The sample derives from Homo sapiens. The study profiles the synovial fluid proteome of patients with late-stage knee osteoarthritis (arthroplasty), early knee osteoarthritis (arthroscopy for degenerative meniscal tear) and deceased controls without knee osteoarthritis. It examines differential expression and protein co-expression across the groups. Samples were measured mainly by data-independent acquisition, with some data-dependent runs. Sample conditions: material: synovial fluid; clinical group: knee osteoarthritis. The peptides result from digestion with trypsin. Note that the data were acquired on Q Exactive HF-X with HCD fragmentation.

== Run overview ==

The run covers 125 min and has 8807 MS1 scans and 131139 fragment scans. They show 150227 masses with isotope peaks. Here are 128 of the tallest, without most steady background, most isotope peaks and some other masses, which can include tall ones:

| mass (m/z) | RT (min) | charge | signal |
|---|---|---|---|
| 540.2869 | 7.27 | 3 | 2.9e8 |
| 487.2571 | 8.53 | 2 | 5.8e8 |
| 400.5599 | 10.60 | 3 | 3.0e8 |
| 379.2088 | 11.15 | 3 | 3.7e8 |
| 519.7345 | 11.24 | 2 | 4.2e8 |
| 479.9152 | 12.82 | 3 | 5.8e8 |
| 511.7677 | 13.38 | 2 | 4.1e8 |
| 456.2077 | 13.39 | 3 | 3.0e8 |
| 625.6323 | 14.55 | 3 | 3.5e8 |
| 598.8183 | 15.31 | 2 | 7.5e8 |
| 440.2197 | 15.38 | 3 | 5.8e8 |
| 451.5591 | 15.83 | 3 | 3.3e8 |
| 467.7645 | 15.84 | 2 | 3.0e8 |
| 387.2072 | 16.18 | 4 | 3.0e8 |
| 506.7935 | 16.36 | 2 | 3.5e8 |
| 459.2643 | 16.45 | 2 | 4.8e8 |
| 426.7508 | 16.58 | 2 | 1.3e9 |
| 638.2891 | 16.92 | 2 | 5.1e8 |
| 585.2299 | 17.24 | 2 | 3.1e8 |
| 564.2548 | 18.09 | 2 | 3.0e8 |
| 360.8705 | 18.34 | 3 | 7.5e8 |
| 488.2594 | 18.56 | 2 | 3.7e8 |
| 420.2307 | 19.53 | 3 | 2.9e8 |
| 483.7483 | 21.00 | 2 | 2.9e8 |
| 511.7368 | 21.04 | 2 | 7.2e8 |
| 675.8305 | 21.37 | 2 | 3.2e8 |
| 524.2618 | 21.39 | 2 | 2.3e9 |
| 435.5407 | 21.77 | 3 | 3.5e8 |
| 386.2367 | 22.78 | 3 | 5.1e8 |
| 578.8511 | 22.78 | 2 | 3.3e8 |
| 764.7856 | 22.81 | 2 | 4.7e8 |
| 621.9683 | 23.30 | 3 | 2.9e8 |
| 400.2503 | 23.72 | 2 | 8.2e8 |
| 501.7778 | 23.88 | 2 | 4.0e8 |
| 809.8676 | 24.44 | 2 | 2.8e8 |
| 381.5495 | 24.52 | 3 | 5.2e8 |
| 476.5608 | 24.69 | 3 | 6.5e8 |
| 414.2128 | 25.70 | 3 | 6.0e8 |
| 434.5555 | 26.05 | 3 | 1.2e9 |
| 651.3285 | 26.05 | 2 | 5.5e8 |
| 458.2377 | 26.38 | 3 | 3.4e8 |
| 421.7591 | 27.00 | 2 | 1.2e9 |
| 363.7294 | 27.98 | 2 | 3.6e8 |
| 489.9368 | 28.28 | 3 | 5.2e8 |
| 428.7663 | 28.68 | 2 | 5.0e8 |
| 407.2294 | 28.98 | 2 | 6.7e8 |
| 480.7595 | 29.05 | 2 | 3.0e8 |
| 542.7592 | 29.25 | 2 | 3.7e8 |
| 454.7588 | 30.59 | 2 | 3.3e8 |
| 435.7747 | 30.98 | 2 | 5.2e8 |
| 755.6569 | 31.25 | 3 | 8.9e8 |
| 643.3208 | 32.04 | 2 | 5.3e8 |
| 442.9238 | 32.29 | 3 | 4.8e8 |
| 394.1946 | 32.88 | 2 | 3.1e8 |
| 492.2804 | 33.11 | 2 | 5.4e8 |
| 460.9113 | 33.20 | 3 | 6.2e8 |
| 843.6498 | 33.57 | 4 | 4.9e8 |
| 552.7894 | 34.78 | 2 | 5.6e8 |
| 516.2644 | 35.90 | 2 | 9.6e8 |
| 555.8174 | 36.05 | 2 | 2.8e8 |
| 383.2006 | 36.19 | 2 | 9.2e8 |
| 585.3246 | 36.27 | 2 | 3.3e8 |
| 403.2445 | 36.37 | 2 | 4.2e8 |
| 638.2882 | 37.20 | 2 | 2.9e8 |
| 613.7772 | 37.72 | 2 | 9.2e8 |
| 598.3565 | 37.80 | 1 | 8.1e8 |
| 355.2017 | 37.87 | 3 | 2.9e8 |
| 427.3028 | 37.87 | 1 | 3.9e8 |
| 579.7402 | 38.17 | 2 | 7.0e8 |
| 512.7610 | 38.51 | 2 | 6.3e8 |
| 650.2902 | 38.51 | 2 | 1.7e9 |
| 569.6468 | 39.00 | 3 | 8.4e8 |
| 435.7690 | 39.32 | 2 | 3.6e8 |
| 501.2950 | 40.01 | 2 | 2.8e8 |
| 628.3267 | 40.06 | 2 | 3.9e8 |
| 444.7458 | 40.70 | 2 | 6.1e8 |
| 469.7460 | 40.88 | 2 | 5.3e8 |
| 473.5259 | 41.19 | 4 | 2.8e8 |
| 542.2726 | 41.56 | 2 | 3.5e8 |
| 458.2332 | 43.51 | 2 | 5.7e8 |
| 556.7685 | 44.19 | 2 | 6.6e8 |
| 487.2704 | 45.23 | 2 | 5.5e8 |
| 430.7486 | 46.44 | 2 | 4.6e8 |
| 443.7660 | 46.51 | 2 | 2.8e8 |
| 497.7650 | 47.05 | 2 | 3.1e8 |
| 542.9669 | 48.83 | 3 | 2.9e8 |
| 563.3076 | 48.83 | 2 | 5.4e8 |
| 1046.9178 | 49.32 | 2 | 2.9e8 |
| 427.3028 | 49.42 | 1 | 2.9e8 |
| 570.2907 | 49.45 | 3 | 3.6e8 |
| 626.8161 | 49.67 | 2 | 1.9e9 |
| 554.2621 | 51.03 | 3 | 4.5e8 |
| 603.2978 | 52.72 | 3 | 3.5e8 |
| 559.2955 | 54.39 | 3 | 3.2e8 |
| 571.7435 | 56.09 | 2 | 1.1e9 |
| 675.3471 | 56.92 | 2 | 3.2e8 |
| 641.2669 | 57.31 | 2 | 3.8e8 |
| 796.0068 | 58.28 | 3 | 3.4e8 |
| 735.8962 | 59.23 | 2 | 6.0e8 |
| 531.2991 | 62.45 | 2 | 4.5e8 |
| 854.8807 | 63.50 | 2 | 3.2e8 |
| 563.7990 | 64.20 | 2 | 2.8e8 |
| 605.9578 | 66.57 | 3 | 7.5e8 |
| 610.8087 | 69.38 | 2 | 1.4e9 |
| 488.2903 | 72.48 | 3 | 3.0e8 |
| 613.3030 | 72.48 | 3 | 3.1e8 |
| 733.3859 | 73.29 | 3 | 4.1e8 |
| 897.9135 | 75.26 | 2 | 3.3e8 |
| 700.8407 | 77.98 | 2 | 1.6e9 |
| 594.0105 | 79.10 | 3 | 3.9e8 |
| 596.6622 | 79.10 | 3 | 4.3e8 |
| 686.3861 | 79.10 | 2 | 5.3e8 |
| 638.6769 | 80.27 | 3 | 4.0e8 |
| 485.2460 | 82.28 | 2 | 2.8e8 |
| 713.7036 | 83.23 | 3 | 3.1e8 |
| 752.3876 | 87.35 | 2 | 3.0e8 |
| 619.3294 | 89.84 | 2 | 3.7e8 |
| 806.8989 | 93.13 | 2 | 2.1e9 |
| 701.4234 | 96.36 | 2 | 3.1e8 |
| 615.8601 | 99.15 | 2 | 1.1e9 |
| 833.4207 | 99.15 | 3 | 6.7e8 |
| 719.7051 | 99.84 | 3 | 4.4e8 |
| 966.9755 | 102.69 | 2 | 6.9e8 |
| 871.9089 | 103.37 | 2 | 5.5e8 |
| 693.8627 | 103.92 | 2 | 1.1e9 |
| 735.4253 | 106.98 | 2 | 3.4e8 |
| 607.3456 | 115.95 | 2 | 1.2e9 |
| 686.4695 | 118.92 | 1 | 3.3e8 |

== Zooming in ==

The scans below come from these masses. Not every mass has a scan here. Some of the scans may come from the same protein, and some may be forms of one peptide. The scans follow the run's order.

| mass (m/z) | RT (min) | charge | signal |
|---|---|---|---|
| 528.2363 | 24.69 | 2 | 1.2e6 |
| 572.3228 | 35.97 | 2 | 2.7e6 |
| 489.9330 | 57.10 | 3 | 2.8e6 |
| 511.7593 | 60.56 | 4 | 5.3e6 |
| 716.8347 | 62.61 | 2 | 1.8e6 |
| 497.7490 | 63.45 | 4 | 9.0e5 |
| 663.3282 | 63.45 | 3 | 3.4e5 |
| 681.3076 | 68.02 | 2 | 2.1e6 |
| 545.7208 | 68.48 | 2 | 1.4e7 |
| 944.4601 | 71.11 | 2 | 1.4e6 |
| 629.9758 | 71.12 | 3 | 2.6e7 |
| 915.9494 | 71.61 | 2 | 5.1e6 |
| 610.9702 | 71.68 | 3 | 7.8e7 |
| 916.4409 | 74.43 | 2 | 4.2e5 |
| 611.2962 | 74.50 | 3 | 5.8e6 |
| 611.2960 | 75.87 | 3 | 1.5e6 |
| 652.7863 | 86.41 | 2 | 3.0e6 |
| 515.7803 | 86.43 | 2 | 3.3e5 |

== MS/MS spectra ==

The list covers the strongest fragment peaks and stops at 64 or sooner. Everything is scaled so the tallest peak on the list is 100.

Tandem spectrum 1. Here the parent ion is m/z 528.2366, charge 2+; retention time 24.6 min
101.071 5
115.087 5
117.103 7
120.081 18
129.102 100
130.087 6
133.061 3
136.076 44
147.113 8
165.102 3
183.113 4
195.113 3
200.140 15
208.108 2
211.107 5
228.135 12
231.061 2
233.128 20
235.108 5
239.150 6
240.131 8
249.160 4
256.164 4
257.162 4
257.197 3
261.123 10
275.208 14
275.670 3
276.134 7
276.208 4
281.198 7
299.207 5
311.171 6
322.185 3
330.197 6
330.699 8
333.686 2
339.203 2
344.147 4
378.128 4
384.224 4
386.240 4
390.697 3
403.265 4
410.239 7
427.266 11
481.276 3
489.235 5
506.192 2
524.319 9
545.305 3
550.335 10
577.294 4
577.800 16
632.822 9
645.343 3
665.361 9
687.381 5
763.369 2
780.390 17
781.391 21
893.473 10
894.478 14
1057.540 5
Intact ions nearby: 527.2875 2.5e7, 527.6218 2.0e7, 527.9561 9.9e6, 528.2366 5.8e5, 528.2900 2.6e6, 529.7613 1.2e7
First choice: no reliable match

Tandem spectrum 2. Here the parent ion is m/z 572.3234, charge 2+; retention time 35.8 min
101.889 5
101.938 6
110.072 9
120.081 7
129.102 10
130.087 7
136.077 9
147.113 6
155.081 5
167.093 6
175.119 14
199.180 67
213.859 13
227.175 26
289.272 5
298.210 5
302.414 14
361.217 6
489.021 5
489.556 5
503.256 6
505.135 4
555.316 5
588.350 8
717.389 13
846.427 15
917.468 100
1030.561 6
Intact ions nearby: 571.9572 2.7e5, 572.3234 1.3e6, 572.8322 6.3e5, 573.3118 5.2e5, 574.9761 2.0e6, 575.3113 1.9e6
First choice: IIAEENIVSR [0.99]
Peak labels:
ion	m/z
y8	917.468
a2	199.180
b2	227.175
y7	846.427
y1	175.119
y6	717.389
y5	588.350
y9	1030.561
y3	361.217
b3	298.210

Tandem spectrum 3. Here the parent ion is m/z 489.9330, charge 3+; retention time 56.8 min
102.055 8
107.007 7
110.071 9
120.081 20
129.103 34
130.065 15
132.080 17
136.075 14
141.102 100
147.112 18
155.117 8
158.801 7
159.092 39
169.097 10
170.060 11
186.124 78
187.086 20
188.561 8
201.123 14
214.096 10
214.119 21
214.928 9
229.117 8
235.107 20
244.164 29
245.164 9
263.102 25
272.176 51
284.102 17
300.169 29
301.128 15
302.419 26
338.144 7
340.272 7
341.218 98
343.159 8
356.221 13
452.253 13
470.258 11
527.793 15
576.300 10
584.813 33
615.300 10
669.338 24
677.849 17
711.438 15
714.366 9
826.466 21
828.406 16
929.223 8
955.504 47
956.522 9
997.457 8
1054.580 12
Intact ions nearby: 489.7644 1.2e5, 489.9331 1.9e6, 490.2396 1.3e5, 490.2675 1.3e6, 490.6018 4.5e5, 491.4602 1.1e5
First choice: LWNVEDLKEPPK [0.99]
Peak labels:
ion	m/z
y3	341.218
int(NV-CO)	186.124
a2	272.176
y8	955.504
imm W	159.092
y1-H2O	129.103
y10++	584.813
b2	300.169
y2	244.164
y11-NH3++	669.338
int(NV)	214.119
y7	826.466
y1	147.112
y11++	677.849
int(WN)	301.128
y6	711.438
y9++	527.793
int(VE-CO)	201.123
y4-H2O	452.253
y6++	356.221
y9	1054.580
y4	470.258
y10-NH3++	576.300
imm E	102.055
int(VE)	229.117
int(NVE)	343.159

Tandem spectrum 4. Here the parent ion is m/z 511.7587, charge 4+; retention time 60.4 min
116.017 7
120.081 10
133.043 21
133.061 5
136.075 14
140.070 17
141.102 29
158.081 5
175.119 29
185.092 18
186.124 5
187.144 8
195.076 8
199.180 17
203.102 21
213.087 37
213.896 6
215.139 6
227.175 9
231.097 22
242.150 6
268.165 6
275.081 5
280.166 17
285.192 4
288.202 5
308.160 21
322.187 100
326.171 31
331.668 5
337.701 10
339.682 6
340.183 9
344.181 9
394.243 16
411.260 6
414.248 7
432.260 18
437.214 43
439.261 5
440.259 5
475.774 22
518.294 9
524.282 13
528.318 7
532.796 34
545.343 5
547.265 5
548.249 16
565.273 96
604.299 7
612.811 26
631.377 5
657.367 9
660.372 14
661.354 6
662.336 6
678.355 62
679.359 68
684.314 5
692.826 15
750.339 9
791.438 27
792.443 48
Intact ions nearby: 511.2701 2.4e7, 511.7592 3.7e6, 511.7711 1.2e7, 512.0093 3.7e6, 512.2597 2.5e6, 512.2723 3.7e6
First choice: K(cam)VFLDC(cam)C(cam)NYITELRR [0.75] / (cam)-KVFLDC(cam)C(cam)NYITELRR [0.15]
Peak labels for the first candidate:
ion	m/z
y8++	532.796
int(ITE-H2O)	326.171
y1	175.119
y9++	612.811
y7++	475.774
imm C(cam)	133.043
b3	432.260
y6++	394.243
y10++	692.826
b5	660.372
imm Y	136.075
y8-NH3++	524.282
imm F	120.081
y5++	337.701
y11++	750.339
y5-NH3	657.367
int(ITE)	344.181
y9-NH3++	604.299
b3-H2O	414.248
b4-NH3	528.318
b2-NH3	268.165
y10-NH3++	684.314
b4	545.343
b2	285.192

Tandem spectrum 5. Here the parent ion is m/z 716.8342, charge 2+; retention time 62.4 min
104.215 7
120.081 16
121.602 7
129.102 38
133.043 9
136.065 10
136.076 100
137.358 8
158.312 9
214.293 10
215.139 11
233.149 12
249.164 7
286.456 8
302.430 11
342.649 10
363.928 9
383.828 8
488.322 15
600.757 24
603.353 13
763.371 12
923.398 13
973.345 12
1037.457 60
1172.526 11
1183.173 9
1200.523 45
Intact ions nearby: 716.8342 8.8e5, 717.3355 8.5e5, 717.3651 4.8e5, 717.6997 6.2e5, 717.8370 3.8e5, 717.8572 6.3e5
First choice: KVFLDC(cam)C(cam)NYIT [0.99]
Peak labels:
ion	m/z
imm Y	136.076
b8	1037.457
b9	1200.523
b9++	600.757
imm F	120.081
b4	488.322
b5	603.353
b7	923.398
b6	763.371
y2	233.149
a9	1172.526
y2-H2O	215.139
imm C(cam)	133.043

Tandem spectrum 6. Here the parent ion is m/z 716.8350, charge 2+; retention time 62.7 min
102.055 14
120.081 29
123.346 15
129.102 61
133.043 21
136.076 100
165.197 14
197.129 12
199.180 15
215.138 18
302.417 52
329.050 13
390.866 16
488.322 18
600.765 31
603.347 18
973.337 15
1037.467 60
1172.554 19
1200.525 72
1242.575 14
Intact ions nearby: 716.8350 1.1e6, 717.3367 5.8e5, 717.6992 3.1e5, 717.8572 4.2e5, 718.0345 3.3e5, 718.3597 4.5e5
Same precursor as scan 5 and at about the same time. The peaks in common include scan 5's b4, b5, b8, b9 and b9++.
First choice: KVFLDC(cam)C(cam)NYIT [0.85]
Peak labels:
ion	m/z
imm Y	136.076
b9	1200.525
b8	1037.467
b9++	600.765
imm F	120.081
imm C(cam)	133.043
y2-H2O	215.138
b5	603.347
b4	488.322
y1-H2O	102.055

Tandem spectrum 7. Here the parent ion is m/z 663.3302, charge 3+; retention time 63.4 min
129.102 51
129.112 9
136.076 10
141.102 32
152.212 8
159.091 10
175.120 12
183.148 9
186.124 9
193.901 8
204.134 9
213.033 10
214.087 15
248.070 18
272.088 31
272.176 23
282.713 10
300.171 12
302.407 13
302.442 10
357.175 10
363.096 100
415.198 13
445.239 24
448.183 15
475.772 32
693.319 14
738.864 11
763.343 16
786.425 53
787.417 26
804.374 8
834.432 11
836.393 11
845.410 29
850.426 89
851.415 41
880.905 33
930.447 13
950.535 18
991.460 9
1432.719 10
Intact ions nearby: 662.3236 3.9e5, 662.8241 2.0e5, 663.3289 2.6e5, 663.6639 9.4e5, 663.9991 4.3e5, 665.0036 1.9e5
First choice: KVFLDC(cam)C(cam)N(deam)YITELRR [0.90]
Peak labels:
ion	m/z
y13++	880.905
y7++	475.772
y7	950.535
y10++	693.319
y14++	930.447
y1	175.120
imm Y	136.076
imm R	129.112

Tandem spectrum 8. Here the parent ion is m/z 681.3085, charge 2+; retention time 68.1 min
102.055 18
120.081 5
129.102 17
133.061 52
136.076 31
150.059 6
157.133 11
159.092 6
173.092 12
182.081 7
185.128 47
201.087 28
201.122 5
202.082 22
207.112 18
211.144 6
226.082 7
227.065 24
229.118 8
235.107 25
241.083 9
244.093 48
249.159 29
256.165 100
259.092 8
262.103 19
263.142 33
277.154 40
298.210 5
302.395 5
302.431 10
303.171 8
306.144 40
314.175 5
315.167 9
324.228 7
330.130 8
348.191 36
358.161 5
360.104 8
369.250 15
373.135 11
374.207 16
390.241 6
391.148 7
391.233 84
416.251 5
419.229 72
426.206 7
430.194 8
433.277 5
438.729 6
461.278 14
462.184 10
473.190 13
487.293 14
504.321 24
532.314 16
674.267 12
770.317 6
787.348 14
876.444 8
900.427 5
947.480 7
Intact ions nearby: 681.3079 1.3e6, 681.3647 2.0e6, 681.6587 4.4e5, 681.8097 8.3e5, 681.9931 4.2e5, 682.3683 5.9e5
First choice: SNLDEDIIAEEN [0.99]
Peak labels:
ion	m/z
y1	133.061
y2-H2O	244.093
b2	202.082
y2	262.103
imm E	102.055
b7	787.348
b6	674.267
y3-H2O	373.135
y4	462.184
b3	315.167
b4	430.194
y3	391.148
b7-NH3	770.317
b8	900.427

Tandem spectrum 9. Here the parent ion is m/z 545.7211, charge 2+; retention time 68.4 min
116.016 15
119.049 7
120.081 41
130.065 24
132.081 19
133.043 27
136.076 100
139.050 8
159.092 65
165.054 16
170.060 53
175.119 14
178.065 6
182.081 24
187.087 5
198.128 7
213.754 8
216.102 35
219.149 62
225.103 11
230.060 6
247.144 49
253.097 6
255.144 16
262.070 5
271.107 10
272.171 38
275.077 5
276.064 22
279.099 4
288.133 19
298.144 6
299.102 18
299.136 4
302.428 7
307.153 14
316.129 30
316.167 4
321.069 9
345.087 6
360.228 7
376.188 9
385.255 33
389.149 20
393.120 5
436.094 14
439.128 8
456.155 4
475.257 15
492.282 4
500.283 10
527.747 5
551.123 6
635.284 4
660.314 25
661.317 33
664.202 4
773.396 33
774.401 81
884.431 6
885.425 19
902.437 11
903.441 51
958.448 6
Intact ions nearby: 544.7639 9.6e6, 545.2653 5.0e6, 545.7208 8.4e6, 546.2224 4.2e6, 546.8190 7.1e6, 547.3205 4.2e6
First choice: VFLDC(cam)C(cam)NY [0.60]
Peak labels:
ion	m/z
imm Y	136.076
a2	219.149
b2	247.144
imm F	120.081
imm C(cam)	133.043
y1	182.081
int(LDC(cam))	389.149
b4	475.257
int(DC(cam)C(cam))	436.094
int(FLD)	376.188
y3-NH3	439.128
b3	360.228
y2-NH3	279.099
y3	456.155
b5	635.284

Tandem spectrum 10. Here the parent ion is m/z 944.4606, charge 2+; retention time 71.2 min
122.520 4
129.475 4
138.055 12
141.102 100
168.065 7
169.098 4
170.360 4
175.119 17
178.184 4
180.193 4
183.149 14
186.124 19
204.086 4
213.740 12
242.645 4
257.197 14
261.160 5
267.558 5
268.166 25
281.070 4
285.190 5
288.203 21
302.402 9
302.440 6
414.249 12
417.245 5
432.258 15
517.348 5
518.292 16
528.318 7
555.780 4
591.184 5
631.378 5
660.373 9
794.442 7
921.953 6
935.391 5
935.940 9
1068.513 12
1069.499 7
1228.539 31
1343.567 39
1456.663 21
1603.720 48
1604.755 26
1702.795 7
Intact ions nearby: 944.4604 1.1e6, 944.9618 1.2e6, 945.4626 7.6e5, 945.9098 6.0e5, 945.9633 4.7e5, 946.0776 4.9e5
First choice: (cam)-KVFLDC(cam)C(cam)NYITELR [0.65] / K(cam)VFLDC(cam)C(cam)NYITELR [0.25]
Peak labels for the first candidate:
ion	m/z
y12	1603.720
y10	1343.567
y9	1228.539
b2-NH3	268.166
y11	1456.663
y2	288.203
b1	186.124
y1	175.119
y4	518.292
b3	432.258
a2	257.197
y8	1068.513
b3-H2O	414.249
precursor-NH3++	935.940
b5	660.373
y6	794.442
b4-NH3	528.318
y13	1702.795
y5	631.378
y3	417.245
b2	285.190
int(FL)	261.160

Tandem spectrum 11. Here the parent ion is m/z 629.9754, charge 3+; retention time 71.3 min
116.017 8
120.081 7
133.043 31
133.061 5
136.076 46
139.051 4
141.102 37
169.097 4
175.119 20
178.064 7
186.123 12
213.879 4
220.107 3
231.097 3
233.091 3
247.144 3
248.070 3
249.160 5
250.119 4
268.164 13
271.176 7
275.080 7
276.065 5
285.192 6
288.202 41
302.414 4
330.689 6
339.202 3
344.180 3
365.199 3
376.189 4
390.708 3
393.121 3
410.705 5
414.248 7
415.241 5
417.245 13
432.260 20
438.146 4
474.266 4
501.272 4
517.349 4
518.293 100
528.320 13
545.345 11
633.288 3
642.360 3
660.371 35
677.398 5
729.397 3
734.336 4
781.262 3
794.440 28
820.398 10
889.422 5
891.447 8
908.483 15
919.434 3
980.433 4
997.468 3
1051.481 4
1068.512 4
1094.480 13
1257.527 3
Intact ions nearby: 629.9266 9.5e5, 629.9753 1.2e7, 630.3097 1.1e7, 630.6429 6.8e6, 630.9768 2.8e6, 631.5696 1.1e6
First choice: (cam)-KVFLDC(cam)C(cam)NYITELR [0.55] / K(cam)VFLDC(cam)C(cam)NYITELR [0.35]
Peak labels for the first candidate:
ion	m/z
y4	518.293
imm Y	136.076
y2	288.202
b5	660.371
imm C(cam)	133.043
y6	794.440
b3	432.260
y1	175.119
y7	908.483
b2-NH3	268.164
b4-NH3	528.320
b8	1094.480
y3	417.245
b1	186.123
b4	545.345
b6	820.398
imm F	120.081
int(C(cam)N)	275.080
b3-H2O	414.248
y2-NH3	271.176
b5++	330.689
b2	285.192
b6++	410.705
int(DC(cam))	276.065
a4	517.349
y8	1068.512
b7	980.433
y8-NH3	1051.481
int(FLD)	376.189
int(C(cam)NY)	438.146
b9	1257.527
int(ITE)	344.180
int(TE)	231.097
int(DC(cam)-CO)	248.070
int(VF)	247.144
b5-H2O	642.360

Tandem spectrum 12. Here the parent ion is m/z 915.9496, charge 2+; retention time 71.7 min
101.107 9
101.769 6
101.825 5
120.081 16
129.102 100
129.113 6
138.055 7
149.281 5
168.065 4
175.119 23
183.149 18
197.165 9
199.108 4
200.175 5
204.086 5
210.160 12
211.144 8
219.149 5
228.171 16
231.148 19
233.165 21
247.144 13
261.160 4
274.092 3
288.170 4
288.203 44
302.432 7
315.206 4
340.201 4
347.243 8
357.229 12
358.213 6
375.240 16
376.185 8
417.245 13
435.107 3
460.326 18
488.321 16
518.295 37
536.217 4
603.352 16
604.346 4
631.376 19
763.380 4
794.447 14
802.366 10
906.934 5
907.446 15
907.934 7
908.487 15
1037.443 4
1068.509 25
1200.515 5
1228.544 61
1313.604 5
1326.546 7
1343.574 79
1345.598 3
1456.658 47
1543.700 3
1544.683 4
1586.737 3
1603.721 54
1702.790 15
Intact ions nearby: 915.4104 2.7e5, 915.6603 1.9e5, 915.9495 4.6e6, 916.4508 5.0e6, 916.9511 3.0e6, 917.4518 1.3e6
Relative to scan 6, this peptide measures about 398.23 Da heavier. Recurring here: scan 6's b4, b5, b8 and b9.
First choice: KVFLDC(cam)C(cam)NYITELR [0.99]
Peak labels:
ion	m/z
y10	1343.574
y9	1228.544
y12	1603.721
y11	1456.658
y2	288.203
y4	518.295
y8	1068.509
y1	175.119
int(FL-CO)	233.165
y5	631.376
a4	460.326
b5	603.352
b2	228.171
b4	488.321
b3	375.240
imm F	120.081
y7	908.487
y13	1702.790
precursor-NH3++	907.446
y6	794.447
int(VF)	247.144
y3	417.245
b2-H2O	210.160
b3-H2O	357.229
y12++	802.366
a1	101.107
a3	347.243
b2-NH3	211.144
int(FLD)	376.185
y10-NH3	1326.546
imm R	129.113
b3-NH3	358.213
a2	200.175
b10	1313.604
b9	1200.515
precursor-H2O++	906.934
int(VF-CO)	219.149
int(FL)	261.160
b6	763.380
int(FLDC(cam))	536.217
b8	1037.443
b12	1543.700

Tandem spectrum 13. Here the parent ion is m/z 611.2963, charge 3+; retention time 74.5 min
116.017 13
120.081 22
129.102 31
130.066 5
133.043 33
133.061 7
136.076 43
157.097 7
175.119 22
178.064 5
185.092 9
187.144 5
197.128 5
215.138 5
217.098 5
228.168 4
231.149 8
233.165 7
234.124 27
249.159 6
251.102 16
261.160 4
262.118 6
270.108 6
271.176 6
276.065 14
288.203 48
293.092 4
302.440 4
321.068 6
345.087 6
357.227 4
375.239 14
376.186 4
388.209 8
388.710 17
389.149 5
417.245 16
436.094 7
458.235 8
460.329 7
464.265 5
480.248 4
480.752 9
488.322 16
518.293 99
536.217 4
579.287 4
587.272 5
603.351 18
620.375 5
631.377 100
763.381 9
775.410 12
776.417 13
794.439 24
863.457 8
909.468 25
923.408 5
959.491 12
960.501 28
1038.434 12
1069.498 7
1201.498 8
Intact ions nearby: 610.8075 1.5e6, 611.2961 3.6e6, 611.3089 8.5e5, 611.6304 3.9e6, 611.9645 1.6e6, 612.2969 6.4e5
Compared with scan 12, the neutral mass is about 0.98 Da heavier. Shared peaks include that scan's b5, b6, y1, y2, y3, y4, y5 and y6. Moved by the same mass: scan 12's b8 to 1038.434, b9 to 1201.498, y7 to 909.468, y8 to 1069.498.
First choice: KVFLDC(cam)C(cam)N(deam)YITELR [0.99]
Peak labels:
ion	m/z
y5	631.377
y4	518.293
y2	288.203
imm Y	136.076
imm C(cam)	133.043
y7	909.468
y6	794.439
imm F	120.081
y1	175.119
b5	603.351
b4	488.322
y3	417.245
int(DC(cam))	276.065
b3	375.239
b8	1038.434
b6	763.381
b9	1201.498
y8	1069.498
int(DC(cam)C(cam))	436.094
int(FL-CO)	233.165
a4	460.329
int(C(cam)C(cam))	321.068
y2-NH3	271.176
int(IT-H2O)	197.128
int(LDC(cam))	389.149
int(IT)	215.138
b7	923.408
int(IT-CO)	187.144
b2	228.168
b3-H2O	357.227
int(FL)	261.160
int(FLDC(cam))	536.217
int(FLD)	376.186

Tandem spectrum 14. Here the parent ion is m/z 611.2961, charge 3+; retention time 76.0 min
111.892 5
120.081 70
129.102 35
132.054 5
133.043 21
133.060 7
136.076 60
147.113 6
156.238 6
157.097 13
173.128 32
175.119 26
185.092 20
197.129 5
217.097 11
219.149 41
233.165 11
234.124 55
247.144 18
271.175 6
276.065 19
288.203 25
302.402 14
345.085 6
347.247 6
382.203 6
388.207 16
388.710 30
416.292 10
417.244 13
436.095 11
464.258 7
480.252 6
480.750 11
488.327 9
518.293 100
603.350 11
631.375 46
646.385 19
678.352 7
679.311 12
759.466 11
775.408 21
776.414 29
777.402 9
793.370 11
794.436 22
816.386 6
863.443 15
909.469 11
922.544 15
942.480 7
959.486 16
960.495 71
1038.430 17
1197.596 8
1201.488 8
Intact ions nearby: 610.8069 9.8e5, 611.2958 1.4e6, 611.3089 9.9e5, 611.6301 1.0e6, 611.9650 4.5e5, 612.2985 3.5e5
The same precursor as scan 13. Shared peaks include that scan's b9, y1, y2, y3, y4, y5, y6 and y7.
First choice: KVFLDC(cam)C(cam)N(deam)YITELR [0.99]
Peak labels:
ion	m/z
y4	518.293
imm F	120.081
imm Y	136.076
y5	631.375
y1	175.119
y2	288.203
y6	794.436
imm C(cam)	133.043
b8	1038.430
y3	417.244
y7	909.469
b5	603.350
int(DC(cam)C(cam))	436.095
y6-NH3	777.402
b4	488.327
b9	1201.488
a3	347.247
y2-NH3	271.175

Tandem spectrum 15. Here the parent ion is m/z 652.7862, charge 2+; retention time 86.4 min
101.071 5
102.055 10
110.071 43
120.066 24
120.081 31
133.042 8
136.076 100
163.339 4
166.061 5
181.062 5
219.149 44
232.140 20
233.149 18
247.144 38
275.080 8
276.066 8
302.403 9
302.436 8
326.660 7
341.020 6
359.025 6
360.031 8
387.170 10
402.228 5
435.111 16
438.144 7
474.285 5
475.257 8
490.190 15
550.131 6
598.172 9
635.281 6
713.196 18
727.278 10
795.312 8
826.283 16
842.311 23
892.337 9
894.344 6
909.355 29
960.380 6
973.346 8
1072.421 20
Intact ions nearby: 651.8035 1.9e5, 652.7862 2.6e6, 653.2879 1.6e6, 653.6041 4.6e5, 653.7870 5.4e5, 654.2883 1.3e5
Relative to scan 5, this peptide measures about 128.10 Da lighter. The peaks in common include scan 5's y2. Shifted by that mass: that scan's b5 to 475.257 (b4 here), b6 to 635.281 (b5 here), b7 to 795.312 (b6 here), b8 to 909.355 (b7 here), b9 to 1072.421 (b8 here).
First choice: VFLDC(cam)C(cam)NYIT [0.99]
Peak labels:
ion	m/z
imm Y	136.076
a2	219.149
b2	247.144
imm F	120.081
b7	909.355
y1	120.066
b8	1072.421
y2	233.149
int(C(cam)C(cam)N)	435.111
y1-H2O	102.055
b7-NH3	892.337
int(C(cam)C(cam)NY)	598.172
int(C(cam)N)	275.080
int(DC(cam))	276.066
b4	475.257
b6	795.312
imm C(cam)	133.042
int(C(cam)NY)	438.144
b5	635.281

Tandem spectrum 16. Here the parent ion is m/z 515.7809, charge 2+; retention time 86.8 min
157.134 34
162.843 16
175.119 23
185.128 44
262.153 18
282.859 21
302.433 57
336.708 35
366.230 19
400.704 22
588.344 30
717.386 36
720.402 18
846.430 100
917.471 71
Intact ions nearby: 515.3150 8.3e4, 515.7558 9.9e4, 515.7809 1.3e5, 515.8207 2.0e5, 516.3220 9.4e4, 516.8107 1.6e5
Compared with scan 2, the neutral mass is about 113.09 Da lighter. Shared peaks include that scan's y1, y5, y6, y7 and y8. Shifted by that mass: that scan's b3 to 185.128 (b2 here).
First choice: IAEENIVSR [0.99]
Peak labels:
ion	m/z
y7	846.430
y8	917.471
b2	185.128
y6	717.386
a2	157.134
y5	588.344
y1	175.119
y2	262.153

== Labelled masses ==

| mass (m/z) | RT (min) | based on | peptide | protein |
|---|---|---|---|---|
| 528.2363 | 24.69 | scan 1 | no label | - |
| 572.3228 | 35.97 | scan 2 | IIAEENIVSR | C3 |
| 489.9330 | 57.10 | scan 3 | LWNVEDLKEPPK | C3 |
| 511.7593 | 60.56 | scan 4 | K(cam)VFLDC(cam)C(cam)NYITELRR (site uncertain) | C3 |
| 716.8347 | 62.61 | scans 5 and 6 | KVFLDC(cam)C(cam)NYIT | C3 |
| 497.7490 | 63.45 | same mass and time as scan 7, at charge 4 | KVFLDC(cam)C(cam)N(deam)YITELRR | C3 |
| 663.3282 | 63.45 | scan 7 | KVFLDC(cam)C(cam)N(deam)YITELRR | C3 |
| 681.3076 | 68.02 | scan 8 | SNLDEDIIAEEN | C3 |
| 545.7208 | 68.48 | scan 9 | VFLDC(cam)C(cam)NY (uncertain) | C3, if the peptide is right |
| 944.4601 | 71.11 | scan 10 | (cam)-KVFLDC(cam)C(cam)NYITELR (site uncertain) | C3 |
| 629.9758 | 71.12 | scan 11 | (cam)-KVFLDC(cam)C(cam)NYITELR (site uncertain) | C3 |
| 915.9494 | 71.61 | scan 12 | KVFLDC(cam)C(cam)NYITELR | C3 |
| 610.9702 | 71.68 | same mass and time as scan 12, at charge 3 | KVFLDC(cam)C(cam)NYITELR | C3 |
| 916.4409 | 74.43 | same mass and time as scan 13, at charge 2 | KVFLDC(cam)C(cam)N(deam)YITELR | C3 |
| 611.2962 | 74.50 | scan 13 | KVFLDC(cam)C(cam)N(deam)YITELR | C3 |
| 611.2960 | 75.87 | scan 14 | KVFLDC(cam)C(cam)N(deam)YITELR | C3 |
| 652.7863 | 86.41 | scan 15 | VFLDC(cam)C(cam)NYIT | C3 |
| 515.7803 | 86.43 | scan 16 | IAEENIVSR | C3 |

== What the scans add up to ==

- Scans 2, 3, 4, 5, 6, 7, 8, 10, 11, 12, 13, 14, 15 and 16: 8 peptides of Complement C3 (C3, P01024). These scans cover residues 722-736, 749-764 and 772-783 of its 1663 residues. Scan 9 may belong here too.